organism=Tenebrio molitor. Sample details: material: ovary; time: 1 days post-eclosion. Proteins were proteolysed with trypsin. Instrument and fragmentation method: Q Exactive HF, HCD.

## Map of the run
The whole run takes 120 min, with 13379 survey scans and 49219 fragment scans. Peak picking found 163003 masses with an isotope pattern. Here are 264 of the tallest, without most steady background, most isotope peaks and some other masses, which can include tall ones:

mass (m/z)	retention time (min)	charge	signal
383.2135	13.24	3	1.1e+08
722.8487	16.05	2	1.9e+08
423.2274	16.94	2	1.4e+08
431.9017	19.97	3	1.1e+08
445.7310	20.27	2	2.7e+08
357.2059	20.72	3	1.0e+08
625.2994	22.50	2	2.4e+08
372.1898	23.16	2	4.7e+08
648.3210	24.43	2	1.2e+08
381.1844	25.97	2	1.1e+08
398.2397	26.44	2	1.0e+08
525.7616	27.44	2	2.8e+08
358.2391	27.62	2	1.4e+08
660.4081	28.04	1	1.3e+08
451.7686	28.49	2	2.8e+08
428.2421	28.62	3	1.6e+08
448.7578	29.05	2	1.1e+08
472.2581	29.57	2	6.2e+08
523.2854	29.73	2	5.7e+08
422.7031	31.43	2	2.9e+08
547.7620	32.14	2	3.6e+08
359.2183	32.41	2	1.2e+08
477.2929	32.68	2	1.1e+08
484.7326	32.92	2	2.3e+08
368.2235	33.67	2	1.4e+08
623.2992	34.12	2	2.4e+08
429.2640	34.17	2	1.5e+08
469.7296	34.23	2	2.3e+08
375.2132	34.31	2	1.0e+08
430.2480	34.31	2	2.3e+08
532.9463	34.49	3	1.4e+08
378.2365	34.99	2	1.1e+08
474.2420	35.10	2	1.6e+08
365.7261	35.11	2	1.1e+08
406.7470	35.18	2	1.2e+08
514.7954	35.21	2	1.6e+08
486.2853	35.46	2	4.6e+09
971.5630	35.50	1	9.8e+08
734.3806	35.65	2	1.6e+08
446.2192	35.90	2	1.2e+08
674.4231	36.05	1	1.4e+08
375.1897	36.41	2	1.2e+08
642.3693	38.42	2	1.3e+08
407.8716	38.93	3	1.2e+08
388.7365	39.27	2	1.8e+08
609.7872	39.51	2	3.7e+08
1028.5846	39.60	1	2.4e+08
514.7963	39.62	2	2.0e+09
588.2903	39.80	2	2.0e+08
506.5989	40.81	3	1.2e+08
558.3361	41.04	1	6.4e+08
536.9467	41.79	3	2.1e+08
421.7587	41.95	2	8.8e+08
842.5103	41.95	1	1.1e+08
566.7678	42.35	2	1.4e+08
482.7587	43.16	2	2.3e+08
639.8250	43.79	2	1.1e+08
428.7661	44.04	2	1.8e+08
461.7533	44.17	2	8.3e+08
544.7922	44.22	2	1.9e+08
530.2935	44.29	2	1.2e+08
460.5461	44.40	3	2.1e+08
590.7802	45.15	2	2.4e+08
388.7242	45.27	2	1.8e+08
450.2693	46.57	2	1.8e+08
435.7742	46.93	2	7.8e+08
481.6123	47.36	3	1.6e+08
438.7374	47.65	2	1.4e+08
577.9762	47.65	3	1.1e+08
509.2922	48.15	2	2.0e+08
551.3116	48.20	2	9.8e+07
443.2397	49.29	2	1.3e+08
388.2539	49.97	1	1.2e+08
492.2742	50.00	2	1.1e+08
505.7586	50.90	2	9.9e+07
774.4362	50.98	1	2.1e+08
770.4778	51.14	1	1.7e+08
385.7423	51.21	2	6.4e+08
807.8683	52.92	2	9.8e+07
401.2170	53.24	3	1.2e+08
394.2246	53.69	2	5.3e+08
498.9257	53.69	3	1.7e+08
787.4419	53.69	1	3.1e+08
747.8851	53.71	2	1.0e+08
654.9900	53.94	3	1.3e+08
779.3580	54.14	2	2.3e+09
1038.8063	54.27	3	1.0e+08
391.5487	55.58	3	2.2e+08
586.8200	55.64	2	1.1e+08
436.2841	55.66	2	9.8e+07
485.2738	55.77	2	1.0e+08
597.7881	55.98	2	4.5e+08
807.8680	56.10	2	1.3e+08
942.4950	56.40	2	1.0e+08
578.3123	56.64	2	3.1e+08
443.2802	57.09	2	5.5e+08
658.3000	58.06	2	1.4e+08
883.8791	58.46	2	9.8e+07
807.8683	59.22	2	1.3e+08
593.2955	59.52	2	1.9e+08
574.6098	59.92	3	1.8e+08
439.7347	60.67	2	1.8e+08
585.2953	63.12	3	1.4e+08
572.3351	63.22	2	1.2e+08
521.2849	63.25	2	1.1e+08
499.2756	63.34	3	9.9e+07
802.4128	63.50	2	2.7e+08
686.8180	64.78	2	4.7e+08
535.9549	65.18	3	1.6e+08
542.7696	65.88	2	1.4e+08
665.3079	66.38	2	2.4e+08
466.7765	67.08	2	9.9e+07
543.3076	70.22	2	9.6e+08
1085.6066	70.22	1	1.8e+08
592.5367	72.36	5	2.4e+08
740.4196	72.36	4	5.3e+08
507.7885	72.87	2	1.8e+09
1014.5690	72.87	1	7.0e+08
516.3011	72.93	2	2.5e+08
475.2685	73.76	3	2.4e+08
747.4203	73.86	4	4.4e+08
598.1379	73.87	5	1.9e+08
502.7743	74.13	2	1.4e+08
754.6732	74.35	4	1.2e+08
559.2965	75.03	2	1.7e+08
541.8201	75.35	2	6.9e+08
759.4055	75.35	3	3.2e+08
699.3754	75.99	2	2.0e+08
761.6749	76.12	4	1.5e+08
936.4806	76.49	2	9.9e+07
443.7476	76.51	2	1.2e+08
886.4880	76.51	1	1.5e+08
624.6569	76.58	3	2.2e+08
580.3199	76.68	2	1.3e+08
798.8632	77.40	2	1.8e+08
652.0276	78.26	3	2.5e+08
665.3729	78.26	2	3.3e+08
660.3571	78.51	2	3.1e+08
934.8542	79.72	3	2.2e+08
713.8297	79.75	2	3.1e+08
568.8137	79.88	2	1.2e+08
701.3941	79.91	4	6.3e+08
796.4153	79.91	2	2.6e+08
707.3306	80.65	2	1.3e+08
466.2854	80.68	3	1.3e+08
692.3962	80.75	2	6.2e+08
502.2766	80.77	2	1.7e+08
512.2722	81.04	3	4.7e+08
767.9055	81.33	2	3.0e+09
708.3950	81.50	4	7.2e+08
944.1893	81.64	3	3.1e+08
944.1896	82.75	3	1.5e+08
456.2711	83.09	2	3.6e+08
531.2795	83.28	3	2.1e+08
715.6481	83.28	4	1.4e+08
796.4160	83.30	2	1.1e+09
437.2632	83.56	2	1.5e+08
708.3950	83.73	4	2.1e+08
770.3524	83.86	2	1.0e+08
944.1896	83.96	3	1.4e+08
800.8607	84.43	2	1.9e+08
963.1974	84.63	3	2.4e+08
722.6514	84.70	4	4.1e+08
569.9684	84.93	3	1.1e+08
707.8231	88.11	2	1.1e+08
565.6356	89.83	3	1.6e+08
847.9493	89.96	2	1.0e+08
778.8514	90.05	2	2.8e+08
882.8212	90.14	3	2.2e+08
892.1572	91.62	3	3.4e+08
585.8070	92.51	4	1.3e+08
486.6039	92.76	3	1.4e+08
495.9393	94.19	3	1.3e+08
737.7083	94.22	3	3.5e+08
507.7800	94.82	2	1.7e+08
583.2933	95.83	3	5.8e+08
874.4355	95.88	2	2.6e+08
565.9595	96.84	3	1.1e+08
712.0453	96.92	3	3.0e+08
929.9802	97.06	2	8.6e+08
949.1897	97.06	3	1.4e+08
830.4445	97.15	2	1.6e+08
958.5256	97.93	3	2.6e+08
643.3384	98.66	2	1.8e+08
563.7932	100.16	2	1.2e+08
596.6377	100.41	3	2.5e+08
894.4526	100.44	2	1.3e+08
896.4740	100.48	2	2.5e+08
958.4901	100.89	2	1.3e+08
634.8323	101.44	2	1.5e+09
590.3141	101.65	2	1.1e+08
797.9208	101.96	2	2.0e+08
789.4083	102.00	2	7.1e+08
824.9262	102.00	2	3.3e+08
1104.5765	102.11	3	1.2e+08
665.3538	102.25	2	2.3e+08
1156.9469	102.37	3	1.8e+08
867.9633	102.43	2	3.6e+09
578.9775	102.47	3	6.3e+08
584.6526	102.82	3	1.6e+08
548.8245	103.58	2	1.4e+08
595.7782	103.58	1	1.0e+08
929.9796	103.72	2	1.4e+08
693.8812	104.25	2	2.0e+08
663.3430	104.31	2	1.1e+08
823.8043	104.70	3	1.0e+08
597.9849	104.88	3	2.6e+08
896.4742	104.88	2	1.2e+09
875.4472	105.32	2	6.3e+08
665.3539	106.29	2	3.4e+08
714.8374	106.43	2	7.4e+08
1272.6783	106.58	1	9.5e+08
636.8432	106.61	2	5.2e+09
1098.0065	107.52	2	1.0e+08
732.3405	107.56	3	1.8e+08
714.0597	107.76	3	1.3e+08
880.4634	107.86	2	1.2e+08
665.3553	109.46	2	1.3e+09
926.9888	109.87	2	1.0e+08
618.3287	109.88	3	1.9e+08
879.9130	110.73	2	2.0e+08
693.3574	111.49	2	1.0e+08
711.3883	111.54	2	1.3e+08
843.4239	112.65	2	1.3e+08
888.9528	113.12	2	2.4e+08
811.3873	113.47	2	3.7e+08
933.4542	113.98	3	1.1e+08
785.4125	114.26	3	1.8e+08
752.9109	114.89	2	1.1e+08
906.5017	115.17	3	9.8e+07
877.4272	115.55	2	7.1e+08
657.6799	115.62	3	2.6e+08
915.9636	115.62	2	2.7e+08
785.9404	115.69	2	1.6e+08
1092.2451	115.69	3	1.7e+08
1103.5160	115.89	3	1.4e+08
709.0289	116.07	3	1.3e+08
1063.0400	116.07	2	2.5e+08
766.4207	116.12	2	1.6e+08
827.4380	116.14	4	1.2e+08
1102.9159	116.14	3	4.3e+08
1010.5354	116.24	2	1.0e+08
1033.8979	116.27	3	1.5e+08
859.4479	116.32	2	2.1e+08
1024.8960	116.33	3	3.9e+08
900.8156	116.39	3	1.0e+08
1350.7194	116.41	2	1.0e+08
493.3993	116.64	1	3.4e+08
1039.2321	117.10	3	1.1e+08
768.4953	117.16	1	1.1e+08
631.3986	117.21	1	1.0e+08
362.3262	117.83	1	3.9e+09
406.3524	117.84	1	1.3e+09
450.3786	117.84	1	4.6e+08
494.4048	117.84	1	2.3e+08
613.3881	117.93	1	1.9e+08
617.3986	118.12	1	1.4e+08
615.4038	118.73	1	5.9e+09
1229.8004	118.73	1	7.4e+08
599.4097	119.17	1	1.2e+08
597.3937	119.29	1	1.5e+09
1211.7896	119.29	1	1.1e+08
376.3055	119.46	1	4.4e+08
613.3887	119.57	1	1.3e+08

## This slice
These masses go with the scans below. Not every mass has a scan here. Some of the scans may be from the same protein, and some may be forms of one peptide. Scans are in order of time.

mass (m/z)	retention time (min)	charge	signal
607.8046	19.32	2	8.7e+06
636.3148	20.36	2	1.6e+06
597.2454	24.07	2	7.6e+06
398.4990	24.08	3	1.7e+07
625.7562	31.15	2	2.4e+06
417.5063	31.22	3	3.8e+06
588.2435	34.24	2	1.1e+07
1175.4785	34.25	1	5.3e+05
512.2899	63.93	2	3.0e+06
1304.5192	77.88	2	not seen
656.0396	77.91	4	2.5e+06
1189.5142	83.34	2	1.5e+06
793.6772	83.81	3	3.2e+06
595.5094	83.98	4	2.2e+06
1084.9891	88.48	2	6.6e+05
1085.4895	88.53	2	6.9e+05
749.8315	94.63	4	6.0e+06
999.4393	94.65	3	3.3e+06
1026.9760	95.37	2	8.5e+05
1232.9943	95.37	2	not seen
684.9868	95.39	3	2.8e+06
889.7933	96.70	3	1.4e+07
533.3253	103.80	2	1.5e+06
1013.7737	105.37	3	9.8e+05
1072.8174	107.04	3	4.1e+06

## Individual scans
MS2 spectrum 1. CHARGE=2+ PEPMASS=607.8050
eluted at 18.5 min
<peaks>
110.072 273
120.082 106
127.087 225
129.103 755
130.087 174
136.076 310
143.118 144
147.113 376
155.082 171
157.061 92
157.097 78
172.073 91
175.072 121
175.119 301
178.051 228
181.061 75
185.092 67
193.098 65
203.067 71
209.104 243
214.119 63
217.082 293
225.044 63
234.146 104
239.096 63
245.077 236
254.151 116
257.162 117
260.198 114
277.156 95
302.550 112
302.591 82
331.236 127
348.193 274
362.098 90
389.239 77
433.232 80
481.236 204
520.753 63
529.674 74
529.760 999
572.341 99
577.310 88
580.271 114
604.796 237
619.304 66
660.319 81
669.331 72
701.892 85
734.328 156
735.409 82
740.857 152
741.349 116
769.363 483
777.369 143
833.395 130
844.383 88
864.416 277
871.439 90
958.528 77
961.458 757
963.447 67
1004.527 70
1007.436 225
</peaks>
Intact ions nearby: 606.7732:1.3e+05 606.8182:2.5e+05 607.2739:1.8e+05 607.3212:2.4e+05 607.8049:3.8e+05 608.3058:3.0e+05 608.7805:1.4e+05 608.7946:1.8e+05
Annotated peaks: 147.113 (y1), 234.146 (y2), 619.304 (y6), 777.369 (y8), 864.416 (y9), 961.458 (y10), 481.236 (y10 2+), 529.760 (y11 2+), 157.097 (b2), 254.151 (b3), 130.087 (y1-NH3), 520.753 (y11-H2O 2+), 963.447 (b11-H2O), 129.103 (a2)
Rank 1: VGPPSSAADQASK, 99%

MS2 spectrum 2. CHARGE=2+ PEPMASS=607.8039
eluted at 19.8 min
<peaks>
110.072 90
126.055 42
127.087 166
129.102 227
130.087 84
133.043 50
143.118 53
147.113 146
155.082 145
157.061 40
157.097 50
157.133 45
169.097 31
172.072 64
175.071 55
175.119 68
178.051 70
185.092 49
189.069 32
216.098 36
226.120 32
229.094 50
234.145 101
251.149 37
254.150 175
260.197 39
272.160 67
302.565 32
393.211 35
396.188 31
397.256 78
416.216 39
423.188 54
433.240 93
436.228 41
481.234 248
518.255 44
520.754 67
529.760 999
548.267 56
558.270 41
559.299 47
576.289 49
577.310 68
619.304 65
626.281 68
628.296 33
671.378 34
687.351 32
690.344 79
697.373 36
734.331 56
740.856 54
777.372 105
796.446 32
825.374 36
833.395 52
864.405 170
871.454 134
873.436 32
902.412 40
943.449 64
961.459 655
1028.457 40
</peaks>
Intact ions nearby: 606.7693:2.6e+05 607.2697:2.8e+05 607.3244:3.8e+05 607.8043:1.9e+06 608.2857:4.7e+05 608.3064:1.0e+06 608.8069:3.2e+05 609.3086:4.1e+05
Same precursor as scan 1. Recurring here: scan 1's y1, y2, y6, y8, y9, y10, y10 2+ and y11 2+.
Annotated peaks: 147.113 (y1), 234.145 (y2), 433.240 (y4), 548.267 (y5), 619.304 (y6), 690.344 (y7), 777.372 (y8), 864.405 (y9), 961.459 (y10), 481.234 (y10 2+), 529.760 (y11 2+), 558.270 (y12 2+), 157.097 (b2), 254.150 (b3), 130.087 (y1-NH3), 416.216 (y4-NH3), 943.449 (y10-H2O), 520.754 (y11-H2O 2+), 129.102 (a2), 127.087 (internal GP-CO), 155.082 (internal GP), 157.061 (internal SS-H2O), 175.071 (internal SS), 185.092 (internal PS)
Rank 1: VGPPSSAADQASK, 99%

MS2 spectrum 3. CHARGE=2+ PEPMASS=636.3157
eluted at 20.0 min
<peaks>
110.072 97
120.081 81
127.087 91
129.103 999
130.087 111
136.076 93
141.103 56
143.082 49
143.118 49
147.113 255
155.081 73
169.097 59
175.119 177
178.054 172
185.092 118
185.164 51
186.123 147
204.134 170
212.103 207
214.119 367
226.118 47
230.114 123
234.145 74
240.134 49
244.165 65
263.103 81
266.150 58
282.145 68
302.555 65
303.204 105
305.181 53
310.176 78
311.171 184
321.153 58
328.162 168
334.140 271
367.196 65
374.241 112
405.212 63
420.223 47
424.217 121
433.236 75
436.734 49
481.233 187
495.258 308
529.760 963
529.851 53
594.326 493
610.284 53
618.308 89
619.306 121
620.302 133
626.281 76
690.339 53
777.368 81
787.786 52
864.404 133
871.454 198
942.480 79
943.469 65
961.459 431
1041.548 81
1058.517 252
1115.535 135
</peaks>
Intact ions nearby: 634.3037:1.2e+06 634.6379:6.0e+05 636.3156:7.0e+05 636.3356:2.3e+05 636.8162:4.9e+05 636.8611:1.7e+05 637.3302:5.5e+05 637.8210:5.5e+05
Against scan 1, this peptide measures about 57.02 Da heavier. The peaks in common include scan 1's y1, y2, y6, y8, y9, y10, y10 2+ and y11 2+. Moved by the same mass: that scan's b2 to 214.119, b3 to 311.171.
Annotated peaks: 147.113 (y1), 234.145 (y2), 305.181 (y3), 619.306 (y6), 690.339 (y7), 777.368 (y8), 864.404 (y9), 961.459 (y10), 481.233 (y10 2+), 1058.517 (y11), 529.760 (y11 2+), 1115.535 (y12), 214.119 (b2), 311.171 (b3), 495.258 (b5), 130.087 (y1-NH3), 129.103 (a1), 186.123 (a2), 127.087 (internal GP-CO), 143.082 (internal AA), 155.081 (internal GP), 185.092 (internal PS), 212.103 (internal SAA-H2O), 230.114 (internal SAA), 282.145 (internal PPS)
Rank 1: (+57.02)-VGPPSSAADQASK, 90%

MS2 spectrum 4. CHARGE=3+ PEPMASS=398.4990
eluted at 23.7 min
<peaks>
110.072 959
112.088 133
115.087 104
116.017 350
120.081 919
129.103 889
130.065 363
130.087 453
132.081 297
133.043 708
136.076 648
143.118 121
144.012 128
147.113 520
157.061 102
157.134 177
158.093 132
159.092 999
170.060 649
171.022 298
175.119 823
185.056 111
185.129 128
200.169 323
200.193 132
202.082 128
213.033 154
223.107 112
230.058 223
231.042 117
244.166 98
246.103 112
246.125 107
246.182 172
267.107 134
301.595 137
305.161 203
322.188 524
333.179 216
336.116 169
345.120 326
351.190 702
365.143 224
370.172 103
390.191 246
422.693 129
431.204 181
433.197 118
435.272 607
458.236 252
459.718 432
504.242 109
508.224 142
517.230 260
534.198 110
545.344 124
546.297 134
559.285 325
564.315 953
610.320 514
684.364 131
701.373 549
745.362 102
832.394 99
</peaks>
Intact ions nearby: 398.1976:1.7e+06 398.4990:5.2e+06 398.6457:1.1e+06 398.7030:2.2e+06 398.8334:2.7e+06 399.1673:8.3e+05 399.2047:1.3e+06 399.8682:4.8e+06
Annotated peaks: 175.119 (y1), 322.188 (y2), 435.272 (y3), 564.315 (y4), 701.373 (y5), 351.190 (y5 2+), 431.204 (y6 2+), 459.718 (y7 2+), 517.230 (y8 2+), 158.093 (y1-NH3), 305.161 (y2-NH3), 422.693 (y6-NH3 2+), 508.224 (y8-H2O 2+), 133.043 (a1), 267.107 (internal HE), 110.072 (immonium H), 112.088 (immonium R-NH3), 120.081 (immonium F)
Rank 1: C(+57.02)DGC(+57.02)HEIFR, 99%

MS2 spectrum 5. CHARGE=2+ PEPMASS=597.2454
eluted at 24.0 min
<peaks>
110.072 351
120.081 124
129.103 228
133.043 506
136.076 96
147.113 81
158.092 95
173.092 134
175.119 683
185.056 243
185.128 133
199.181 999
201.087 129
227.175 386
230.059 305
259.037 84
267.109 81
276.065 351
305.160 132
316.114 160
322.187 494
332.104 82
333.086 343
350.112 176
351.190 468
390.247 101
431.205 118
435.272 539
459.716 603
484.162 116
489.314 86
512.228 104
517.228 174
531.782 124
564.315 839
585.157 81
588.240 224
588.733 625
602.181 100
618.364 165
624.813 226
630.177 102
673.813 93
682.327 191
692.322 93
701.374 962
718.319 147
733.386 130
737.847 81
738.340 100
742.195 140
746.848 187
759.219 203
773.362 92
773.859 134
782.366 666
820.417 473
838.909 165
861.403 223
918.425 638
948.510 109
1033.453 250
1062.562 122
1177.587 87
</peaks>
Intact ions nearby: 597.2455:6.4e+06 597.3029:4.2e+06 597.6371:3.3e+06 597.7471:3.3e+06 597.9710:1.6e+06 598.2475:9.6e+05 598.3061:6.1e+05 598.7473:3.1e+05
Same neutral mass as scan 4, in a different charge state and at about the same time. Shared peaks include that scan's y2, y3, y4, y5, y5 2+, y6 2+, y7 2+ and y8 2+.
Annotated peaks: 175.119 (y1), 322.187 (y2), 435.272 (y3), 564.315 (y4), 701.374 (y5), 351.190 (y5 2+), 861.403 (y6), 431.205 (y6 2+), 918.425 (y7), 459.716 (y7 2+), 1033.453 (y8), 517.228 (y8 2+), 276.065 (b2), 333.086 (b3), 630.177 (b5), 759.219 (b6), 158.092 (y1-NH3), 305.160 (y2-NH3), 133.043 (a1), 602.181 (a5), 588.240 (p-H2O 2+), 588.733 (p-NH3 2+), 267.109 (internal HE), 484.162 (internal GC(+57.02)HE), 110.072 (immonium H), 120.081 (immonium F)
Rank 1: C(+57.02)DGC(+57.02)HEIFR, 99%

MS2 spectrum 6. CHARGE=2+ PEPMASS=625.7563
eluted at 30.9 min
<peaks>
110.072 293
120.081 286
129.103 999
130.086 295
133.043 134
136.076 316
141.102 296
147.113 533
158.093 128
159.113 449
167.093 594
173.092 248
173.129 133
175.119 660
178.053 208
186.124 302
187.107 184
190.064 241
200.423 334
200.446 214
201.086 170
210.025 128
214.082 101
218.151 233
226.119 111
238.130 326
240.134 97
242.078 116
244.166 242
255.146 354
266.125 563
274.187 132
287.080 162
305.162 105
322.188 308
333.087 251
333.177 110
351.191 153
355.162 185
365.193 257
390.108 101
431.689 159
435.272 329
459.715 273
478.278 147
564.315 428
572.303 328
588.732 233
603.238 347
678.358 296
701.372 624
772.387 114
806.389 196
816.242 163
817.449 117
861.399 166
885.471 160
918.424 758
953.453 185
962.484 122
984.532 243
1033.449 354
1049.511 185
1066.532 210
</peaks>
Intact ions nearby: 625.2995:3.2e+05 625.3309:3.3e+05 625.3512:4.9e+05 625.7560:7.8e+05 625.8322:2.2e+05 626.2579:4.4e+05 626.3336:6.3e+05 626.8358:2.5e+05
Against scan 5, the neutral mass is about 57.02 Da heavier. The peaks in common include scan 5's y3, y4, y5, y5 2+, y6, y7, y7 2+ and y8. Shifted by that mass: that scan's b2 to 333.087, b3 to 390.108, b6 to 816.242.
Annotated peaks: 175.119 (y1), 322.188 (y2), 435.272 (y3), 564.315 (y4), 701.372 (y5), 351.191 (y5 2+), 861.399 (y6), 918.424 (y7), 459.715 (y7 2+), 1033.449 (y8), 333.087 (b2), 390.108 (b3), 816.242 (b6), 158.093 (y1-NH3), 305.162 (y2-NH3), 190.064 (a1), 110.072 (immonium H), 120.081 (immonium F), 133.043 (immonium C(cam))
Rank 1: (+57.02)-C(+57.02)DGC(+57.02)HEIFR, 90%

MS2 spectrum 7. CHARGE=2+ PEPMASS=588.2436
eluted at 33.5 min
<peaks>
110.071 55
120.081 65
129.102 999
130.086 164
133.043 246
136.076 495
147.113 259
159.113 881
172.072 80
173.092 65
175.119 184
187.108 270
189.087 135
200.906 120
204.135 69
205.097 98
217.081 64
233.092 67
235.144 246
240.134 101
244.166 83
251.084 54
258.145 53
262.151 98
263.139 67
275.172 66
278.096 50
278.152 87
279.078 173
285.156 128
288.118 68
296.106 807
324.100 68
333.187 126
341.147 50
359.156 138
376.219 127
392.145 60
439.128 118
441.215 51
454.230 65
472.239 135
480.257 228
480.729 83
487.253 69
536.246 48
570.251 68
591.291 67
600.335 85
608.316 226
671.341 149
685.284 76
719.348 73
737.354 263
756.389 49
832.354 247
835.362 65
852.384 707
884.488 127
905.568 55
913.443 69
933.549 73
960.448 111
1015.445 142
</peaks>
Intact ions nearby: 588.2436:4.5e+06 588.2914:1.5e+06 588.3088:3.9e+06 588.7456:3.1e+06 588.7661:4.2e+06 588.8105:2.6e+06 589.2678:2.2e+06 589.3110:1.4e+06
Annotated peaks: 175.119 (y1), 262.151 (y2), 333.187 (y3), 480.257 (y4), 608.316 (y5), 737.354 (y6), 852.384 (y7), 1015.445 (y8), 324.100 (b2), 439.128 (b3), 591.291 (y5-NH3), 719.348 (y6-H2O), 835.362 (y7-NH3), 133.043 (a1), 296.106 (a2), 120.081 (immonium F), 136.076 (immonium Y)
Rank 1: C(+57.02)YDEQFASR, 99%
Likely interfering peptide: SEKFDEYMK [z=2] - 147.113 (y1), 217.081 (b2), 278.152 (y2), 441.215 (y3), 685.284 (y5), 832.354 (y6), 960.448 (y7)

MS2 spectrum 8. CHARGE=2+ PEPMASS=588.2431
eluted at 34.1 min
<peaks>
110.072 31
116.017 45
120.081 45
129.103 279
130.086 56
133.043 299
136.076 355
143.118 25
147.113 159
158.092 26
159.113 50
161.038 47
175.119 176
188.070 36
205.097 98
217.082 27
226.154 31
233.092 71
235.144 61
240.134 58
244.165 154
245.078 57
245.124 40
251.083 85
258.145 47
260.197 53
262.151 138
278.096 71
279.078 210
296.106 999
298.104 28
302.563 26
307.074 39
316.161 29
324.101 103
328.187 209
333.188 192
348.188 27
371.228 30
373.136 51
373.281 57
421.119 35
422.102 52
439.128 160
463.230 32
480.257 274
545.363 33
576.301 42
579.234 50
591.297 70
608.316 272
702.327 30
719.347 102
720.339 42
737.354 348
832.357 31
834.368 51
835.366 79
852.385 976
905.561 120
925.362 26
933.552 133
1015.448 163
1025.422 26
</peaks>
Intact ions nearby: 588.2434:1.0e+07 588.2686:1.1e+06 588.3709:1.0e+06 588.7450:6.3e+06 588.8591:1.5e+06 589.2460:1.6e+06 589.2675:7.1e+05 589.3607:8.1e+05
Same precursor as scan 7. Shared peaks include scan 7's y1, y2, y3, y4, y5, y6, y7 and y8.
Annotated peaks: 175.119 (y1), 262.151 (y2), 333.188 (y3), 480.257 (y4), 608.316 (y5), 737.354 (y6), 852.385 (y7), 1015.448 (y8), 324.101 (b2), 439.128 (b3), 158.092 (y1-NH3), 245.124 (y2-NH3), 316.161 (y3-NH3), 463.230 (y4-NH3), 719.347 (y6-H2O), 834.368 (y7-H2O), 835.366 (y7-NH3), 421.119 (b3-H2O), 133.043 (a1), 296.106 (a2), 579.234 (p-H2O 2+), 217.082 (internal DE-CO), 245.078 (internal DE), 373.136 (internal DEQ), 120.081 (immonium F), 136.076 (immonium Y)
Rank 1: C(+57.02)YDEQFASR, 99%

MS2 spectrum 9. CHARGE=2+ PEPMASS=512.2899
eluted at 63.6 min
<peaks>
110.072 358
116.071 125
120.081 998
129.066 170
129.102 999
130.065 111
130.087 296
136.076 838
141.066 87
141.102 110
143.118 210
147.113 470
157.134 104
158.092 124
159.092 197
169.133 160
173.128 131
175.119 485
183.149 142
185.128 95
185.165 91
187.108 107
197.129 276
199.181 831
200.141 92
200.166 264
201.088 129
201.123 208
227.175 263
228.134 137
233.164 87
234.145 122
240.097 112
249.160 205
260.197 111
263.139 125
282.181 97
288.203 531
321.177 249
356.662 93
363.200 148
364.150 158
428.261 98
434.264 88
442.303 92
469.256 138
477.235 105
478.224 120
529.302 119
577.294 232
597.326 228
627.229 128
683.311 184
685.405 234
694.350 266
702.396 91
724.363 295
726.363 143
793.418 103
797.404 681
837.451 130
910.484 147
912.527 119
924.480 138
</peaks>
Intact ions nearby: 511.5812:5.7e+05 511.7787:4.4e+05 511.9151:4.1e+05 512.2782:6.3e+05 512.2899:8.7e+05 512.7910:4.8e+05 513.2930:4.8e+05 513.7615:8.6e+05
Annotated peaks: 147.113 (y1), 234.145 (y2), 321.177 (y3), 434.264 (y4), 597.326 (y5), 726.363 (y6), 797.404 (y7), 910.484 (y8), 227.175 (b2), 129.102 (y1-H2O), 130.087 (y1-NH3), 199.181 (a2), 364.150 (internal AEY), 477.235 (internal LAEY), 136.076 (immonium Y)
Rank 1: LLAEYLSSK, 99%

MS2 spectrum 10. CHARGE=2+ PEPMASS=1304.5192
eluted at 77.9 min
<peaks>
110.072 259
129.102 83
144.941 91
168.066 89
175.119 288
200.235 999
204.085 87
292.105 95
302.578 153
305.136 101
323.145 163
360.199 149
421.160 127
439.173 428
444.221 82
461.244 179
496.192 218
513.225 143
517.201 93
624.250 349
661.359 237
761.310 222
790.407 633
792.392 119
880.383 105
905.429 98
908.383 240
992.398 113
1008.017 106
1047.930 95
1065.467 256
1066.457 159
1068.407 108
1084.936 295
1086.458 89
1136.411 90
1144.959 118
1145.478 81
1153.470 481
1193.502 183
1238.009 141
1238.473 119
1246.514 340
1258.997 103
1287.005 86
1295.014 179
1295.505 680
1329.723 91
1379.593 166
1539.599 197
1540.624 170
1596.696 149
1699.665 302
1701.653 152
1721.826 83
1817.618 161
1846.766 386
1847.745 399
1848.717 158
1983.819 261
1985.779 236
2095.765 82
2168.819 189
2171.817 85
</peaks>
Annotated peaks: 175.119 (y1), 360.199 (y3), 461.244 (y4), 661.359 (y6), 790.407 (y7), 905.429 (y8), 1065.467 (y9), 1193.502 (y10), 1379.593 (y11), 1699.665 (y13), 1846.766 (y14), 1983.819 (y15), 992.398 (y15 2+), 1084.936 (y17 2+), 1153.470 (y18 2+), 1246.514 (y19 2+), 439.173 (b3), 496.192 (b4), 624.250 (b5), 761.310 (b6), 908.383 (b7), 1068.407 (b8), 1817.618 (b13), 444.221 (y4-NH3), 1047.930 (y16-NH3 2+), 1144.959 (y18-NH3 2+), 1238.009 (y19-NH3 2+), 421.160 (b3-H2O), 880.383 (a7), 1295.014 (p-H2O 2+), 1295.505 (p-NH3 2+), 323.145 (internal HGQ), 110.072 (immonium H)
Rank 1: DWHGQHFC(+57.02)C(+57.02)WQC(+57.02)DESLTGQR picked at isotope +1, 99%

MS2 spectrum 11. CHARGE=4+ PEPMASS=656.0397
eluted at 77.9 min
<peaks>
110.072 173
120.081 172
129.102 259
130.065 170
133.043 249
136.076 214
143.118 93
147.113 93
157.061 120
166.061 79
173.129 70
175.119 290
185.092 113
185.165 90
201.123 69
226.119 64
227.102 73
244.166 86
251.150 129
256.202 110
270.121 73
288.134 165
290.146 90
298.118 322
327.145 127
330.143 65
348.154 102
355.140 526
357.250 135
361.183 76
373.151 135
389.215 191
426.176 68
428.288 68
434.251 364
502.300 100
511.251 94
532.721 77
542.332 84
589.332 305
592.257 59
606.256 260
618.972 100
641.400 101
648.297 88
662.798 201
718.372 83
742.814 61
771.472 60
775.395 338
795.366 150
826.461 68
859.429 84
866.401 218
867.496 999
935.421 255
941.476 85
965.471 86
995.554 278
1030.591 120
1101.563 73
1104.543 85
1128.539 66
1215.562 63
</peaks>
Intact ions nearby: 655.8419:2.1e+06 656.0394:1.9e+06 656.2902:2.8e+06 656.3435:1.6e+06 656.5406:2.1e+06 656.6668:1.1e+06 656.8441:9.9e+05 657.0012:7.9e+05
Annotated peaks: 175.119 (y1), 290.146 (y2), 389.215 (y3), 502.300 (y4), 589.332 (y5), 718.372 (y6), 775.395 (y7), 935.421 (y8), 532.721 (b8 2+), 606.256 (b9 2+), 662.798 (b10 2+), 742.814 (b11 2+), 226.119 (b2-H2O), 227.102 (b2-NH3), 110.072 (immonium H), 120.081 (immonium F), 133.043 (immonium C(cam))
Rank 1: DKHWHEAC(+57.02)FLC(+57.02)TTC(+57.02)GESLVDR, 99%

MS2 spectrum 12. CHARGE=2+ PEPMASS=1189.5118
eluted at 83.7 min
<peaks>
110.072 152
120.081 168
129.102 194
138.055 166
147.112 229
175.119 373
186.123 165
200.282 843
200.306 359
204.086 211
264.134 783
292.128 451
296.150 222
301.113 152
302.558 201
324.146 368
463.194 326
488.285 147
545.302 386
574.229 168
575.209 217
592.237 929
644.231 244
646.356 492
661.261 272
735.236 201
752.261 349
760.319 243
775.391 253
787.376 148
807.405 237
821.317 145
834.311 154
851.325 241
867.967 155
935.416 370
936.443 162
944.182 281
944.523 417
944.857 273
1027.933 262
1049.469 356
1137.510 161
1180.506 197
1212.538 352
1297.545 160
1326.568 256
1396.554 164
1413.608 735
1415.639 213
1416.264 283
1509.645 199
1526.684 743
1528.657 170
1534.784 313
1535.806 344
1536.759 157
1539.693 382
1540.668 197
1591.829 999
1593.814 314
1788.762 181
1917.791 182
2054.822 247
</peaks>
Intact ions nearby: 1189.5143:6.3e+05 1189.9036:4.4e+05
Compared with scan 11, the neutral mass is about 243.12 Da lighter. The peaks in common include that scan's y1, y7 and y8.
Annotated peaks: 175.119 (y1), 775.391 (y7), 935.416 (y8), 1137.510 (y10), 1297.545 (y11), 1788.762 (y15), 1917.791 (y16), 2054.822 (y17), 1027.933 (y17 2+), 324.146 (b2), 821.317 (b6), 1539.693 (y13-H2O), 1540.668 (y13-NH3), 296.150 (a2), 1180.506 (p-H2O 2+), 110.072 (immonium H), 120.081 (immonium F)
Rank 1: HWHEAC(+57.02)FLC(+57.02)TTC(+57.02)GESLVDR, 99%

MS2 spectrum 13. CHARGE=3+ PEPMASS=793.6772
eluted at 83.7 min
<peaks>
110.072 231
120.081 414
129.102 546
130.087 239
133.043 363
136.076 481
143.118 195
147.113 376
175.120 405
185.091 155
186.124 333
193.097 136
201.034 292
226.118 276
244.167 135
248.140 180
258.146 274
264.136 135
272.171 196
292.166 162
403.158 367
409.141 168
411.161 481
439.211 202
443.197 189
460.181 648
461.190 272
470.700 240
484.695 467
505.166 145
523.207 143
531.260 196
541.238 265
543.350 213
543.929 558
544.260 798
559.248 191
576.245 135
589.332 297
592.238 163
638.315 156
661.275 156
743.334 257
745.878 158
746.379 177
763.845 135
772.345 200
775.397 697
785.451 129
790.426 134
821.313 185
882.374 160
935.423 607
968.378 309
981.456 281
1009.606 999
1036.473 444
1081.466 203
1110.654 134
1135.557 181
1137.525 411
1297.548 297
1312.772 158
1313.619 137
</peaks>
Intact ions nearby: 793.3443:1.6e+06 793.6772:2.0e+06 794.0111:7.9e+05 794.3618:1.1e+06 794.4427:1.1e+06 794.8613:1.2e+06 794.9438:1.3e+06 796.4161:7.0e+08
Annotated peaks: 175.120 (y1), 589.332 (y5), 775.397 (y7), 935.423 (y8), 1036.473 (y9), 1137.525 (y10), 1297.548 (y11), 661.275 (b5), 821.313 (b6), 411.161 (b6 2+), 968.378 (b7), 484.695 (b7 2+), 1081.466 (b8), 541.238 (b8 2+), 443.197 (b3-H2O), 110.072 (immonium H), 120.081 (immonium F), 133.043 (immonium C(cam))
Rank 1: HWHEAC(+57.02)FLC(+57.02)TTC(+57.02)GESLVDR picked at isotope +1, 99%

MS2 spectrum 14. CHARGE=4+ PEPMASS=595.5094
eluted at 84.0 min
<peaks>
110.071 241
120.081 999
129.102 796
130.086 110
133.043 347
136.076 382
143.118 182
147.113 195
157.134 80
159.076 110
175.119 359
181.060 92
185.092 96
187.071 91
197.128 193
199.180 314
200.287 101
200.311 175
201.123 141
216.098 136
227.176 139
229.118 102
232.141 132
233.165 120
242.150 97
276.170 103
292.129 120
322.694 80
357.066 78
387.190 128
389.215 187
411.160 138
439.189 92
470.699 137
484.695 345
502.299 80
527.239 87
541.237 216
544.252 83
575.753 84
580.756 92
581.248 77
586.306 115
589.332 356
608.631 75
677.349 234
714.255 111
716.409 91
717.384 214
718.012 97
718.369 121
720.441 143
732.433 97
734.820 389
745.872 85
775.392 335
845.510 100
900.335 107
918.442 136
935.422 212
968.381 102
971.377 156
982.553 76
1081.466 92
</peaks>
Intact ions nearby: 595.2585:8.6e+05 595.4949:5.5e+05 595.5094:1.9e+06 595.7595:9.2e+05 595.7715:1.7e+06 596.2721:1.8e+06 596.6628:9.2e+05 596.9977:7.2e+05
Annotated peaks: 175.119 (y1), 389.215 (y3), 502.299 (y4), 589.332 (y5), 718.369 (y6), 775.392 (y7), 935.422 (y8), 411.160 (b6 2+), 968.381 (b7), 484.695 (b7 2+), 1081.466 (b8), 541.237 (b8 2+), 387.190 (internal GESL), 110.071 (immonium H), 120.081 (immonium F), 133.043 (immonium C(cam))
Rank 1: HWHEAC(+57.02)FLC(+57.02)TTC(+57.02)GESLVDR picked at isotope +1, 99%

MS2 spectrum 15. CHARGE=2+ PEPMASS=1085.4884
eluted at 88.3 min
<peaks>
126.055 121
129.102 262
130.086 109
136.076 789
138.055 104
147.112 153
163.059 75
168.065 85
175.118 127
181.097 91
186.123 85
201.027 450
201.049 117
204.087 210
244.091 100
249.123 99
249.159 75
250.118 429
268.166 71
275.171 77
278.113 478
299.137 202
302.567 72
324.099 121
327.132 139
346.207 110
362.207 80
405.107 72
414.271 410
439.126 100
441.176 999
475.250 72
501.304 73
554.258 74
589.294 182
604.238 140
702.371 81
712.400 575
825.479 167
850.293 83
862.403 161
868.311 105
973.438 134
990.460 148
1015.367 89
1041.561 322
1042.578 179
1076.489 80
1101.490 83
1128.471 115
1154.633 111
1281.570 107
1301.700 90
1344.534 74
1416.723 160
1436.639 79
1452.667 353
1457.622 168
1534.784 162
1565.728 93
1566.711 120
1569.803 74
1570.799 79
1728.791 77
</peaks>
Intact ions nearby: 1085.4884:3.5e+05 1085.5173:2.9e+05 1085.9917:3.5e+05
Annotated peaks: 147.112 (y1), 275.171 (y2), 346.207 (y3), 475.250 (y4), 589.294 (y5), 702.371 (y6), 862.403 (y7), 990.460 (y8), 1281.570 (y10), 1452.667 (y12), 1565.728 (y13), 1728.791 (y14), 278.113 (b2), 441.176 (b3), 604.238 (b4), 129.102 (y1-H2O), 130.086 (y1-NH3), 973.438 (y8-NH3), 1101.490 (y9-NH3), 250.118 (a2), 1076.489 (p-NH3 2+), 244.091 (internal NE), 299.137 (internal YY-CO), 327.132 (internal YY), 136.076 (immonium Y)
Rank 1: NYYYIGNYQQC(+57.02)INEAQK picked at isotope +1, 99%

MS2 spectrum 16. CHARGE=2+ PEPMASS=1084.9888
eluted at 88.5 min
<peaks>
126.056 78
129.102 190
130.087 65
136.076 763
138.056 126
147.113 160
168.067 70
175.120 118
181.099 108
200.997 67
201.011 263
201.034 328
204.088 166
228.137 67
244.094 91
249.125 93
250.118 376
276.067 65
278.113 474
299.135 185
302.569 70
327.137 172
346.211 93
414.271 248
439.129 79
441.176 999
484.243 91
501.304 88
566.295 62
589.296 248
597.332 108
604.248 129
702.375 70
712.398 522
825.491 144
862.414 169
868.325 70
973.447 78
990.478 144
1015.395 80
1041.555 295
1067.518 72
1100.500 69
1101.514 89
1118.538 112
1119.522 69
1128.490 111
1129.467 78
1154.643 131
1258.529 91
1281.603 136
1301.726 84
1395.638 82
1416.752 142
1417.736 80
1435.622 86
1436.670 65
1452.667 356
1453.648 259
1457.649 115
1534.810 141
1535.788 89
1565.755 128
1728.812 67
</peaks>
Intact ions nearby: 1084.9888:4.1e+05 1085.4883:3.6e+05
Annotated peaks: 147.113 (y1), 346.211 (y3), 589.296 (y5), 702.375 (y6), 862.414 (y7), 990.478 (y8), 1118.538 (y9), 1281.603 (y10), 1395.638 (y11), 1452.667 (y12), 1565.755 (y13), 1728.812 (y14), 278.113 (b2), 441.176 (b3), 604.248 (b4), 129.102 (y1-H2O), 130.087 (y1-NH3), 973.447 (y8-NH3), 1100.500 (y9-H2O), 1101.514 (y9-NH3), 1435.622 (y12-NH3), 250.118 (a2), 228.137 (internal IN), 244.094 (internal NE), 327.137 (internal YY), 136.076 (immonium Y)
Rank 1: NYYYIGNYQQC(+57.02)INEAQK, 99%

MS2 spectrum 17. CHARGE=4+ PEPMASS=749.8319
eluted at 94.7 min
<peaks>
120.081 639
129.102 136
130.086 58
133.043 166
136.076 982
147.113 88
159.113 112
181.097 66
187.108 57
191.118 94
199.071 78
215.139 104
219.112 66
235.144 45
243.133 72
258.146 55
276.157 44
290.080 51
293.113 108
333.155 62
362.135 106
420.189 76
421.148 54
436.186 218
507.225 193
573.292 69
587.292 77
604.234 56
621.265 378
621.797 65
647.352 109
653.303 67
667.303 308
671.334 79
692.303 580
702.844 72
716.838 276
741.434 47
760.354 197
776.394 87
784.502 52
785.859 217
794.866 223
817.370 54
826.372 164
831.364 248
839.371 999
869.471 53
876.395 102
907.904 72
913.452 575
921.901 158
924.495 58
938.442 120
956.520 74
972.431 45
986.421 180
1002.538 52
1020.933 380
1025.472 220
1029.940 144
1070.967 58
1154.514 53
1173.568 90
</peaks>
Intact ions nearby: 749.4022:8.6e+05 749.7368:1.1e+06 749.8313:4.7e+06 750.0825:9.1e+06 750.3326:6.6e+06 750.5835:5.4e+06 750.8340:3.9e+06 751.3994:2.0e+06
Annotated peaks: 147.113 (y1), 276.157 (y2), 436.186 (y3), 507.225 (y4), 621.265 (y5), 692.303 (y6), 839.371 (y7), 420.189 (y7 2+), 938.442 (y8), 1025.472 (y9), 1154.514 (y10), 647.352 (b5), 776.394 (b6), 913.452 (b7), 1173.568 (b9), 587.292 (b9 2+), 667.303 (b10 2+), 716.838 (b11 2+), 760.354 (b12 2+), 921.901 (b14 2+), 986.421 (b15 2+), 1029.940 (b16 2+), 129.102 (y1-H2O), 130.086 (y1-NH3), 258.146 (y2-H2O), 604.234 (y5-NH3), 831.364 (b13-H2O 2+), 1020.933 (b16-H2O 2+), 1070.967 (b17-NH3 2+), 235.144 (a2), 159.113 (internal VS-CO), 187.108 (internal VS), 191.118 (internal FA-CO), 219.112 (internal FA), 290.080 (internal C(+57.02)E), 293.113 (internal YE), 333.155 (internal FAN), 120.081 (immonium F), 133.043 (immonium C(cam)), 136.076 (immonium Y)
Rank 1: YVLRDEHPYC(+57.02)VSC(+57.02)YESVFANAC(+57.02)EK, 99%

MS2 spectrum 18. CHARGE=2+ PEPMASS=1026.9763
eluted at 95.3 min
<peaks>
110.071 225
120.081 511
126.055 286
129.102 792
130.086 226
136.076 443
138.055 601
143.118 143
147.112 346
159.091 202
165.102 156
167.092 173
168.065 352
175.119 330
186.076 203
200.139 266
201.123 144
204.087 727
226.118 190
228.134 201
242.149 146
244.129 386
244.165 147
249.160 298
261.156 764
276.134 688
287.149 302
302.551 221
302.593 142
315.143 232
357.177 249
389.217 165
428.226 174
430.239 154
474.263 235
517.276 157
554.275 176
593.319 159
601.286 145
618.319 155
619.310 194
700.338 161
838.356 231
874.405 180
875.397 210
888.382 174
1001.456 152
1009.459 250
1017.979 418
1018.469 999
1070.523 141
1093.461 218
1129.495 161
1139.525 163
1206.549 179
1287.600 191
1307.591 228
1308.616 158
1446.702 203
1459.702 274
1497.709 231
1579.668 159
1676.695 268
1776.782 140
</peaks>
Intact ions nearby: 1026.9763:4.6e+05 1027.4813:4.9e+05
Annotated peaks: 147.112 (y1), 261.156 (y2), 474.263 (y4), 1139.525 (y9), 315.143 (b2), 428.226 (b3), 1070.523 (b8), 1579.668 (b12), 129.102 (y1-H2O), 130.086 (y1-NH3), 244.129 (y2-NH3), 1287.600 (b10-NH3), 1676.695 (b13-NH3), 838.356 (b13-H2O 2+), 888.382 (b14-NH3 2+), 287.149 (a2), 1017.979 (p-H2O 2+), 1018.469 (p-NH3 2+), 136.076 (immonium Y), 159.091 (immonium W)
Rank 1: QWLEEIDRYAC(+57.02)DNVNK, 90%

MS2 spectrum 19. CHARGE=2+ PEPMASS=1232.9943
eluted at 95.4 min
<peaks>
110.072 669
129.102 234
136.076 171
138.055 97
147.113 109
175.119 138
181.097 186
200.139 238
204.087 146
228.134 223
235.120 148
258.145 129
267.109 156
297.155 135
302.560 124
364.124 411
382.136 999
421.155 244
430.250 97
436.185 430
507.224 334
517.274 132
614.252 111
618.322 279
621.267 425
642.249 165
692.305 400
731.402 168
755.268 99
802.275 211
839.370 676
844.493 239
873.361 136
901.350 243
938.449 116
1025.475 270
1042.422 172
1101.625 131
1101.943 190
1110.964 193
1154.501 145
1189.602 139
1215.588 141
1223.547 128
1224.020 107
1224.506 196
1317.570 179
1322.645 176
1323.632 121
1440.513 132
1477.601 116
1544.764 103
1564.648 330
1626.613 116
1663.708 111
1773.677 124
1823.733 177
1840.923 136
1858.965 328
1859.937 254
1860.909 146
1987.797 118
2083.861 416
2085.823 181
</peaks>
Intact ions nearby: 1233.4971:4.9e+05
Compared with scan 17, the neutral mass is about 531.32 Da lighter. Shared peaks include scan 17's y3, y4, y5, y6, y7, y8, y9 and y10. Moved by the same mass: that scan's b7 to 382.136 (b3 here), b9 to 642.249 (b5 here).
Annotated peaks: 147.113 (y1), 436.185 (y3), 507.224 (y4), 621.267 (y5), 692.305 (y6), 839.370 (y7), 938.449 (y8), 1025.475 (y9), 1154.501 (y10), 1317.570 (y11), 1477.601 (y12), 1564.648 (y13), 1663.708 (y14), 1823.733 (y15), 2083.861 (y17), 1042.422 (y17 2+), 1110.964 (y18 2+), 382.136 (b3), 642.249 (b5), 802.275 (b6), 901.350 (b7), 1440.513 (b11), 1626.613 (b13), 1773.677 (b14), 129.102 (y1-H2O), 258.145 (y2-H2O), 1101.943 (y18-H2O 2+), 364.124 (b3-H2O), 755.268 (b12-H2O 2+), 614.252 (a5), 235.120 (internal HP), 267.109 (internal EH), 421.155 (internal PYC(+57.02)), 110.072 (immonium H), 136.076 (immonium Y)
Rank 1: DEHPYC(+57.02)VSC(+57.02)YESVFANAC(+57.02)EK, 99%

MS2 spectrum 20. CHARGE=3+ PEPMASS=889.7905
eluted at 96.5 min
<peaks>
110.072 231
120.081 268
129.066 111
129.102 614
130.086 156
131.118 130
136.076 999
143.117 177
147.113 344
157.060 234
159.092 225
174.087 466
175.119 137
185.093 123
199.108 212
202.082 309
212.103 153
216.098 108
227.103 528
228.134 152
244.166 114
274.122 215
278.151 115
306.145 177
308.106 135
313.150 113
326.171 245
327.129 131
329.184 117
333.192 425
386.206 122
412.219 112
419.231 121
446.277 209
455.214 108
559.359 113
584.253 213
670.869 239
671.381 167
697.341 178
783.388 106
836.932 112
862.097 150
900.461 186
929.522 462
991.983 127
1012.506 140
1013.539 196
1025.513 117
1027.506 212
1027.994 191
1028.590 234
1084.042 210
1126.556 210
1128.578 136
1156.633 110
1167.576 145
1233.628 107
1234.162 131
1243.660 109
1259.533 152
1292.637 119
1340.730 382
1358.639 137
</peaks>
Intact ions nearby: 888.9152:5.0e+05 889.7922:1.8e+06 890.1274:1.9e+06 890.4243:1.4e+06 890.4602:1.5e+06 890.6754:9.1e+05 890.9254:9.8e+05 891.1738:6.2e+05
Annotated peaks: no ion series assigned
Rank 1: unidentified

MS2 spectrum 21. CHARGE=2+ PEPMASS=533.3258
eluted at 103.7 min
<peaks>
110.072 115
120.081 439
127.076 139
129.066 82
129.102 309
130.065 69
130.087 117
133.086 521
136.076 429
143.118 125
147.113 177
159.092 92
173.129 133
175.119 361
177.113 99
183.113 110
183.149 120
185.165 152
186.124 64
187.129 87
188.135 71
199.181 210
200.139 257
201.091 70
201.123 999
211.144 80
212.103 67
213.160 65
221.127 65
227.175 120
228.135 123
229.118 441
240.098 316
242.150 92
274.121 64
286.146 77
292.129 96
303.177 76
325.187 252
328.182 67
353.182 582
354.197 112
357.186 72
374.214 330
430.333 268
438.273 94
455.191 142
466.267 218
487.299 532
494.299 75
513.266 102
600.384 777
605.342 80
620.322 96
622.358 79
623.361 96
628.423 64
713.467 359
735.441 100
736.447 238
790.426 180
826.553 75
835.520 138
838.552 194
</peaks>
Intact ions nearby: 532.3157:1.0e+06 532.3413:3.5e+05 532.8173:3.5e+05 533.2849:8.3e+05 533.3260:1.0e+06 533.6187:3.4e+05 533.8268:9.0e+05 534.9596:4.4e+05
Annotated peaks: no ion series assigned
Rank 1: unidentified

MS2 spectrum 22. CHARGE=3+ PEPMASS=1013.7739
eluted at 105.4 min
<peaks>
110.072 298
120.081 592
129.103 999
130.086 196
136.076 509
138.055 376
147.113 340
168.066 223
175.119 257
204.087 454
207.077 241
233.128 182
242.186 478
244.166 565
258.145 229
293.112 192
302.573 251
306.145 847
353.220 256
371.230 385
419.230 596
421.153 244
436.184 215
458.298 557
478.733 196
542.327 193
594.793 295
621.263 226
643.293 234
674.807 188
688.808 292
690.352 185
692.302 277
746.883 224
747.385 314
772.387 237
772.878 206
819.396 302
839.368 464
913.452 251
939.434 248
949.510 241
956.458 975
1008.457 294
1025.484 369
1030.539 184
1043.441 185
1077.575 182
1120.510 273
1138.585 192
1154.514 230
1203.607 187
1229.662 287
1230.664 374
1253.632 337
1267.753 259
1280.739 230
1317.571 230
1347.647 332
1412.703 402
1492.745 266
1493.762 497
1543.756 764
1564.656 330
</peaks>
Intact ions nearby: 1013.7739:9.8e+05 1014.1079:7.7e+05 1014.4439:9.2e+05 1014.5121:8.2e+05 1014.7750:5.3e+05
Against scan 17, this peptide measures about 43.00 Da heavier. Recurring here: that scan's y1, y3, y5, y6, y7, y9 and y10. Shifted by that mass, divided by the ion's charge: that scan's b5 to 690.352, b6 to 819.396, b7 to 956.458, b10 2+ to 688.808.
Annotated peaks: 147.113 (y1), 436.184 (y3), 621.263 (y5), 692.302 (y6), 839.368 (y7), 1025.484 (y9), 1154.514 (y10), 1317.571 (y11), 1564.656 (y13), 207.077 (b1), 306.145 (b2), 419.230 (b3), 690.352 (b5), 819.396 (b6), 956.458 (b7), 478.733 (b7 2+), 688.808 (b10 2+), 129.103 (y1-H2O), 130.086 (y1-NH3), 258.145 (y2-H2O), 1008.457 (y9-NH3), 939.434 (b7-NH3), 293.112 (internal YE), 421.153 (internal PYC(+57.02)), 110.072 (immonium H), 120.081 (immonium F), 136.076 (immonium Y)
Rank 1: (+43.01)-YVLRDEHPYC(+57.02)VSC(+57.02)YESVFANAC(+57.02)EK, 90%

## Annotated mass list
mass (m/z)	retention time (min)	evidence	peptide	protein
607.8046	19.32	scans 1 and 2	VGPPSSAADQASK	Ras-related protein Rab-1A (A0A8J6HAU1)
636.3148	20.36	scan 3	(+57.02)-VGPPSSAADQASK	Ras-related protein Rab-1A (A0A8J6HAU1)
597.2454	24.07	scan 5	C(+57.02)DGC(+57.02)HEIFR	LIM zinc-binding domain-containing protein (A0A8J6LKQ3)
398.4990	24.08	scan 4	C(+57.02)DGC(+57.02)HEIFR	LIM zinc-binding domain-containing protein (A0A8J6LKQ3)
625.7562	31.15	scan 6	(+57.02)-C(+57.02)DGC(+57.02)HEIFR	LIM zinc-binding domain-containing protein (A0A8J6LKQ3)
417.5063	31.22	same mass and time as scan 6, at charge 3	(+57.02)-C(+57.02)DGC(+57.02)HEIFR	LIM zinc-binding domain-containing protein (A0A8J6LKQ3)
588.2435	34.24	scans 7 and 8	C(+57.02)YDEQFASR	LIM zinc-binding domain-containing protein (A0A8J6LKQ3)
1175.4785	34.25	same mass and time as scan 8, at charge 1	C(+57.02)YDEQFASR	LIM zinc-binding domain-containing protein (A0A8J6LKQ3)
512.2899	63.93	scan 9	LLAEYLSSK	Coatomer subunit epsilon (A0A8J6HY86)
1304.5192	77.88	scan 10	DWHGQHFC(+57.02)C(+57.02)WQC(+57.02)DESLTGQR picked at isotope +1	LIM zinc-binding domain-containing protein (A0A8J6LKQ3)
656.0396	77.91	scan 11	DKHWHEAC(+57.02)FLC(+57.02)TTC(+57.02)GESLVDR	LIM zinc-binding domain-containing protein (A0A8J6LKQ3)
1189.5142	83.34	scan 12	HWHEAC(+57.02)FLC(+57.02)TTC(+57.02)GESLVDR	LIM zinc-binding domain-containing protein (A0A8J6LKQ3)
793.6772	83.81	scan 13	HWHEAC(+57.02)FLC(+57.02)TTC(+57.02)GESLVDR picked at isotope +1	LIM zinc-binding domain-containing protein (A0A8J6LKQ3)
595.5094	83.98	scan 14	HWHEAC(+57.02)FLC(+57.02)TTC(+57.02)GESLVDR picked at isotope +1	LIM zinc-binding domain-containing protein (A0A8J6LKQ3)
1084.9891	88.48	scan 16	NYYYIGNYQQC(+57.02)INEAQK	Coatomer subunit epsilon (A0A8J6HY86)
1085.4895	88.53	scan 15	NYYYIGNYQQC(+57.02)INEAQK picked at isotope +1	Coatomer subunit epsilon (A0A8J6HY86)
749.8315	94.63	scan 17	YVLRDEHPYC(+57.02)VSC(+57.02)YESVFANAC(+57.02)EK	LIM zinc-binding domain-containing protein (A0A8J6LKQ3)
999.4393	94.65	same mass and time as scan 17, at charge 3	YVLRDEHPYC(+57.02)VSC(+57.02)YESVFANAC(+57.02)EK	LIM zinc-binding domain-containing protein (A0A8J6LKQ3)
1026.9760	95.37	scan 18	QWLEEIDRYAC(+57.02)DNVNK	Ras-related protein Rab-1A (A0A8J6HAU1)
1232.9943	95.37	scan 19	DEHPYC(+57.02)VSC(+57.02)YESVFANAC(+57.02)EK	LIM zinc-binding domain-containing protein (A0A8J6LKQ3)
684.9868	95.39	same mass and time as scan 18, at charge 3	QWLEEIDRYAC(+57.02)DNVNK	Ras-related protein Rab-1A (A0A8J6HAU1)
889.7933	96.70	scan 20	unlabelled	-
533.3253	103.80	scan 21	unlabelled	-
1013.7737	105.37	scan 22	(+43.01)-YVLRDEHPYC(+57.02)VSC(+57.02)YESVFANAC(+57.02)EK	LIM zinc-binding domain-containing protein (A0A8J6LKQ3)
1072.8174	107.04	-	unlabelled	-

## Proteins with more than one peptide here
- Scans 1, 2, 3 and 18: 2 peptides of Ras-related protein Rab-1A (GEV33_011790, A0A8J6HAU1). These scans cover residues 127-142 and 199-211 of its 228 residues.
- Scans 4, 5, 6, 7, 8, 10, 11, 12, 13, 14, 17, 19 and 22: 7 peptides of LIM zinc-binding domain-containing protein (GEV33_000649, A0A8J6LKQ3). These scans cover residues 36-79, 95-115 and 129-146 of its 201 residues.
- Scans 9, 15 and 16: 2 peptides of Coatomer subunit epsilon (GEV33_001133, A0A8J6HY86). These scans cover residues 15-31 and 78-86 of its 196 residues.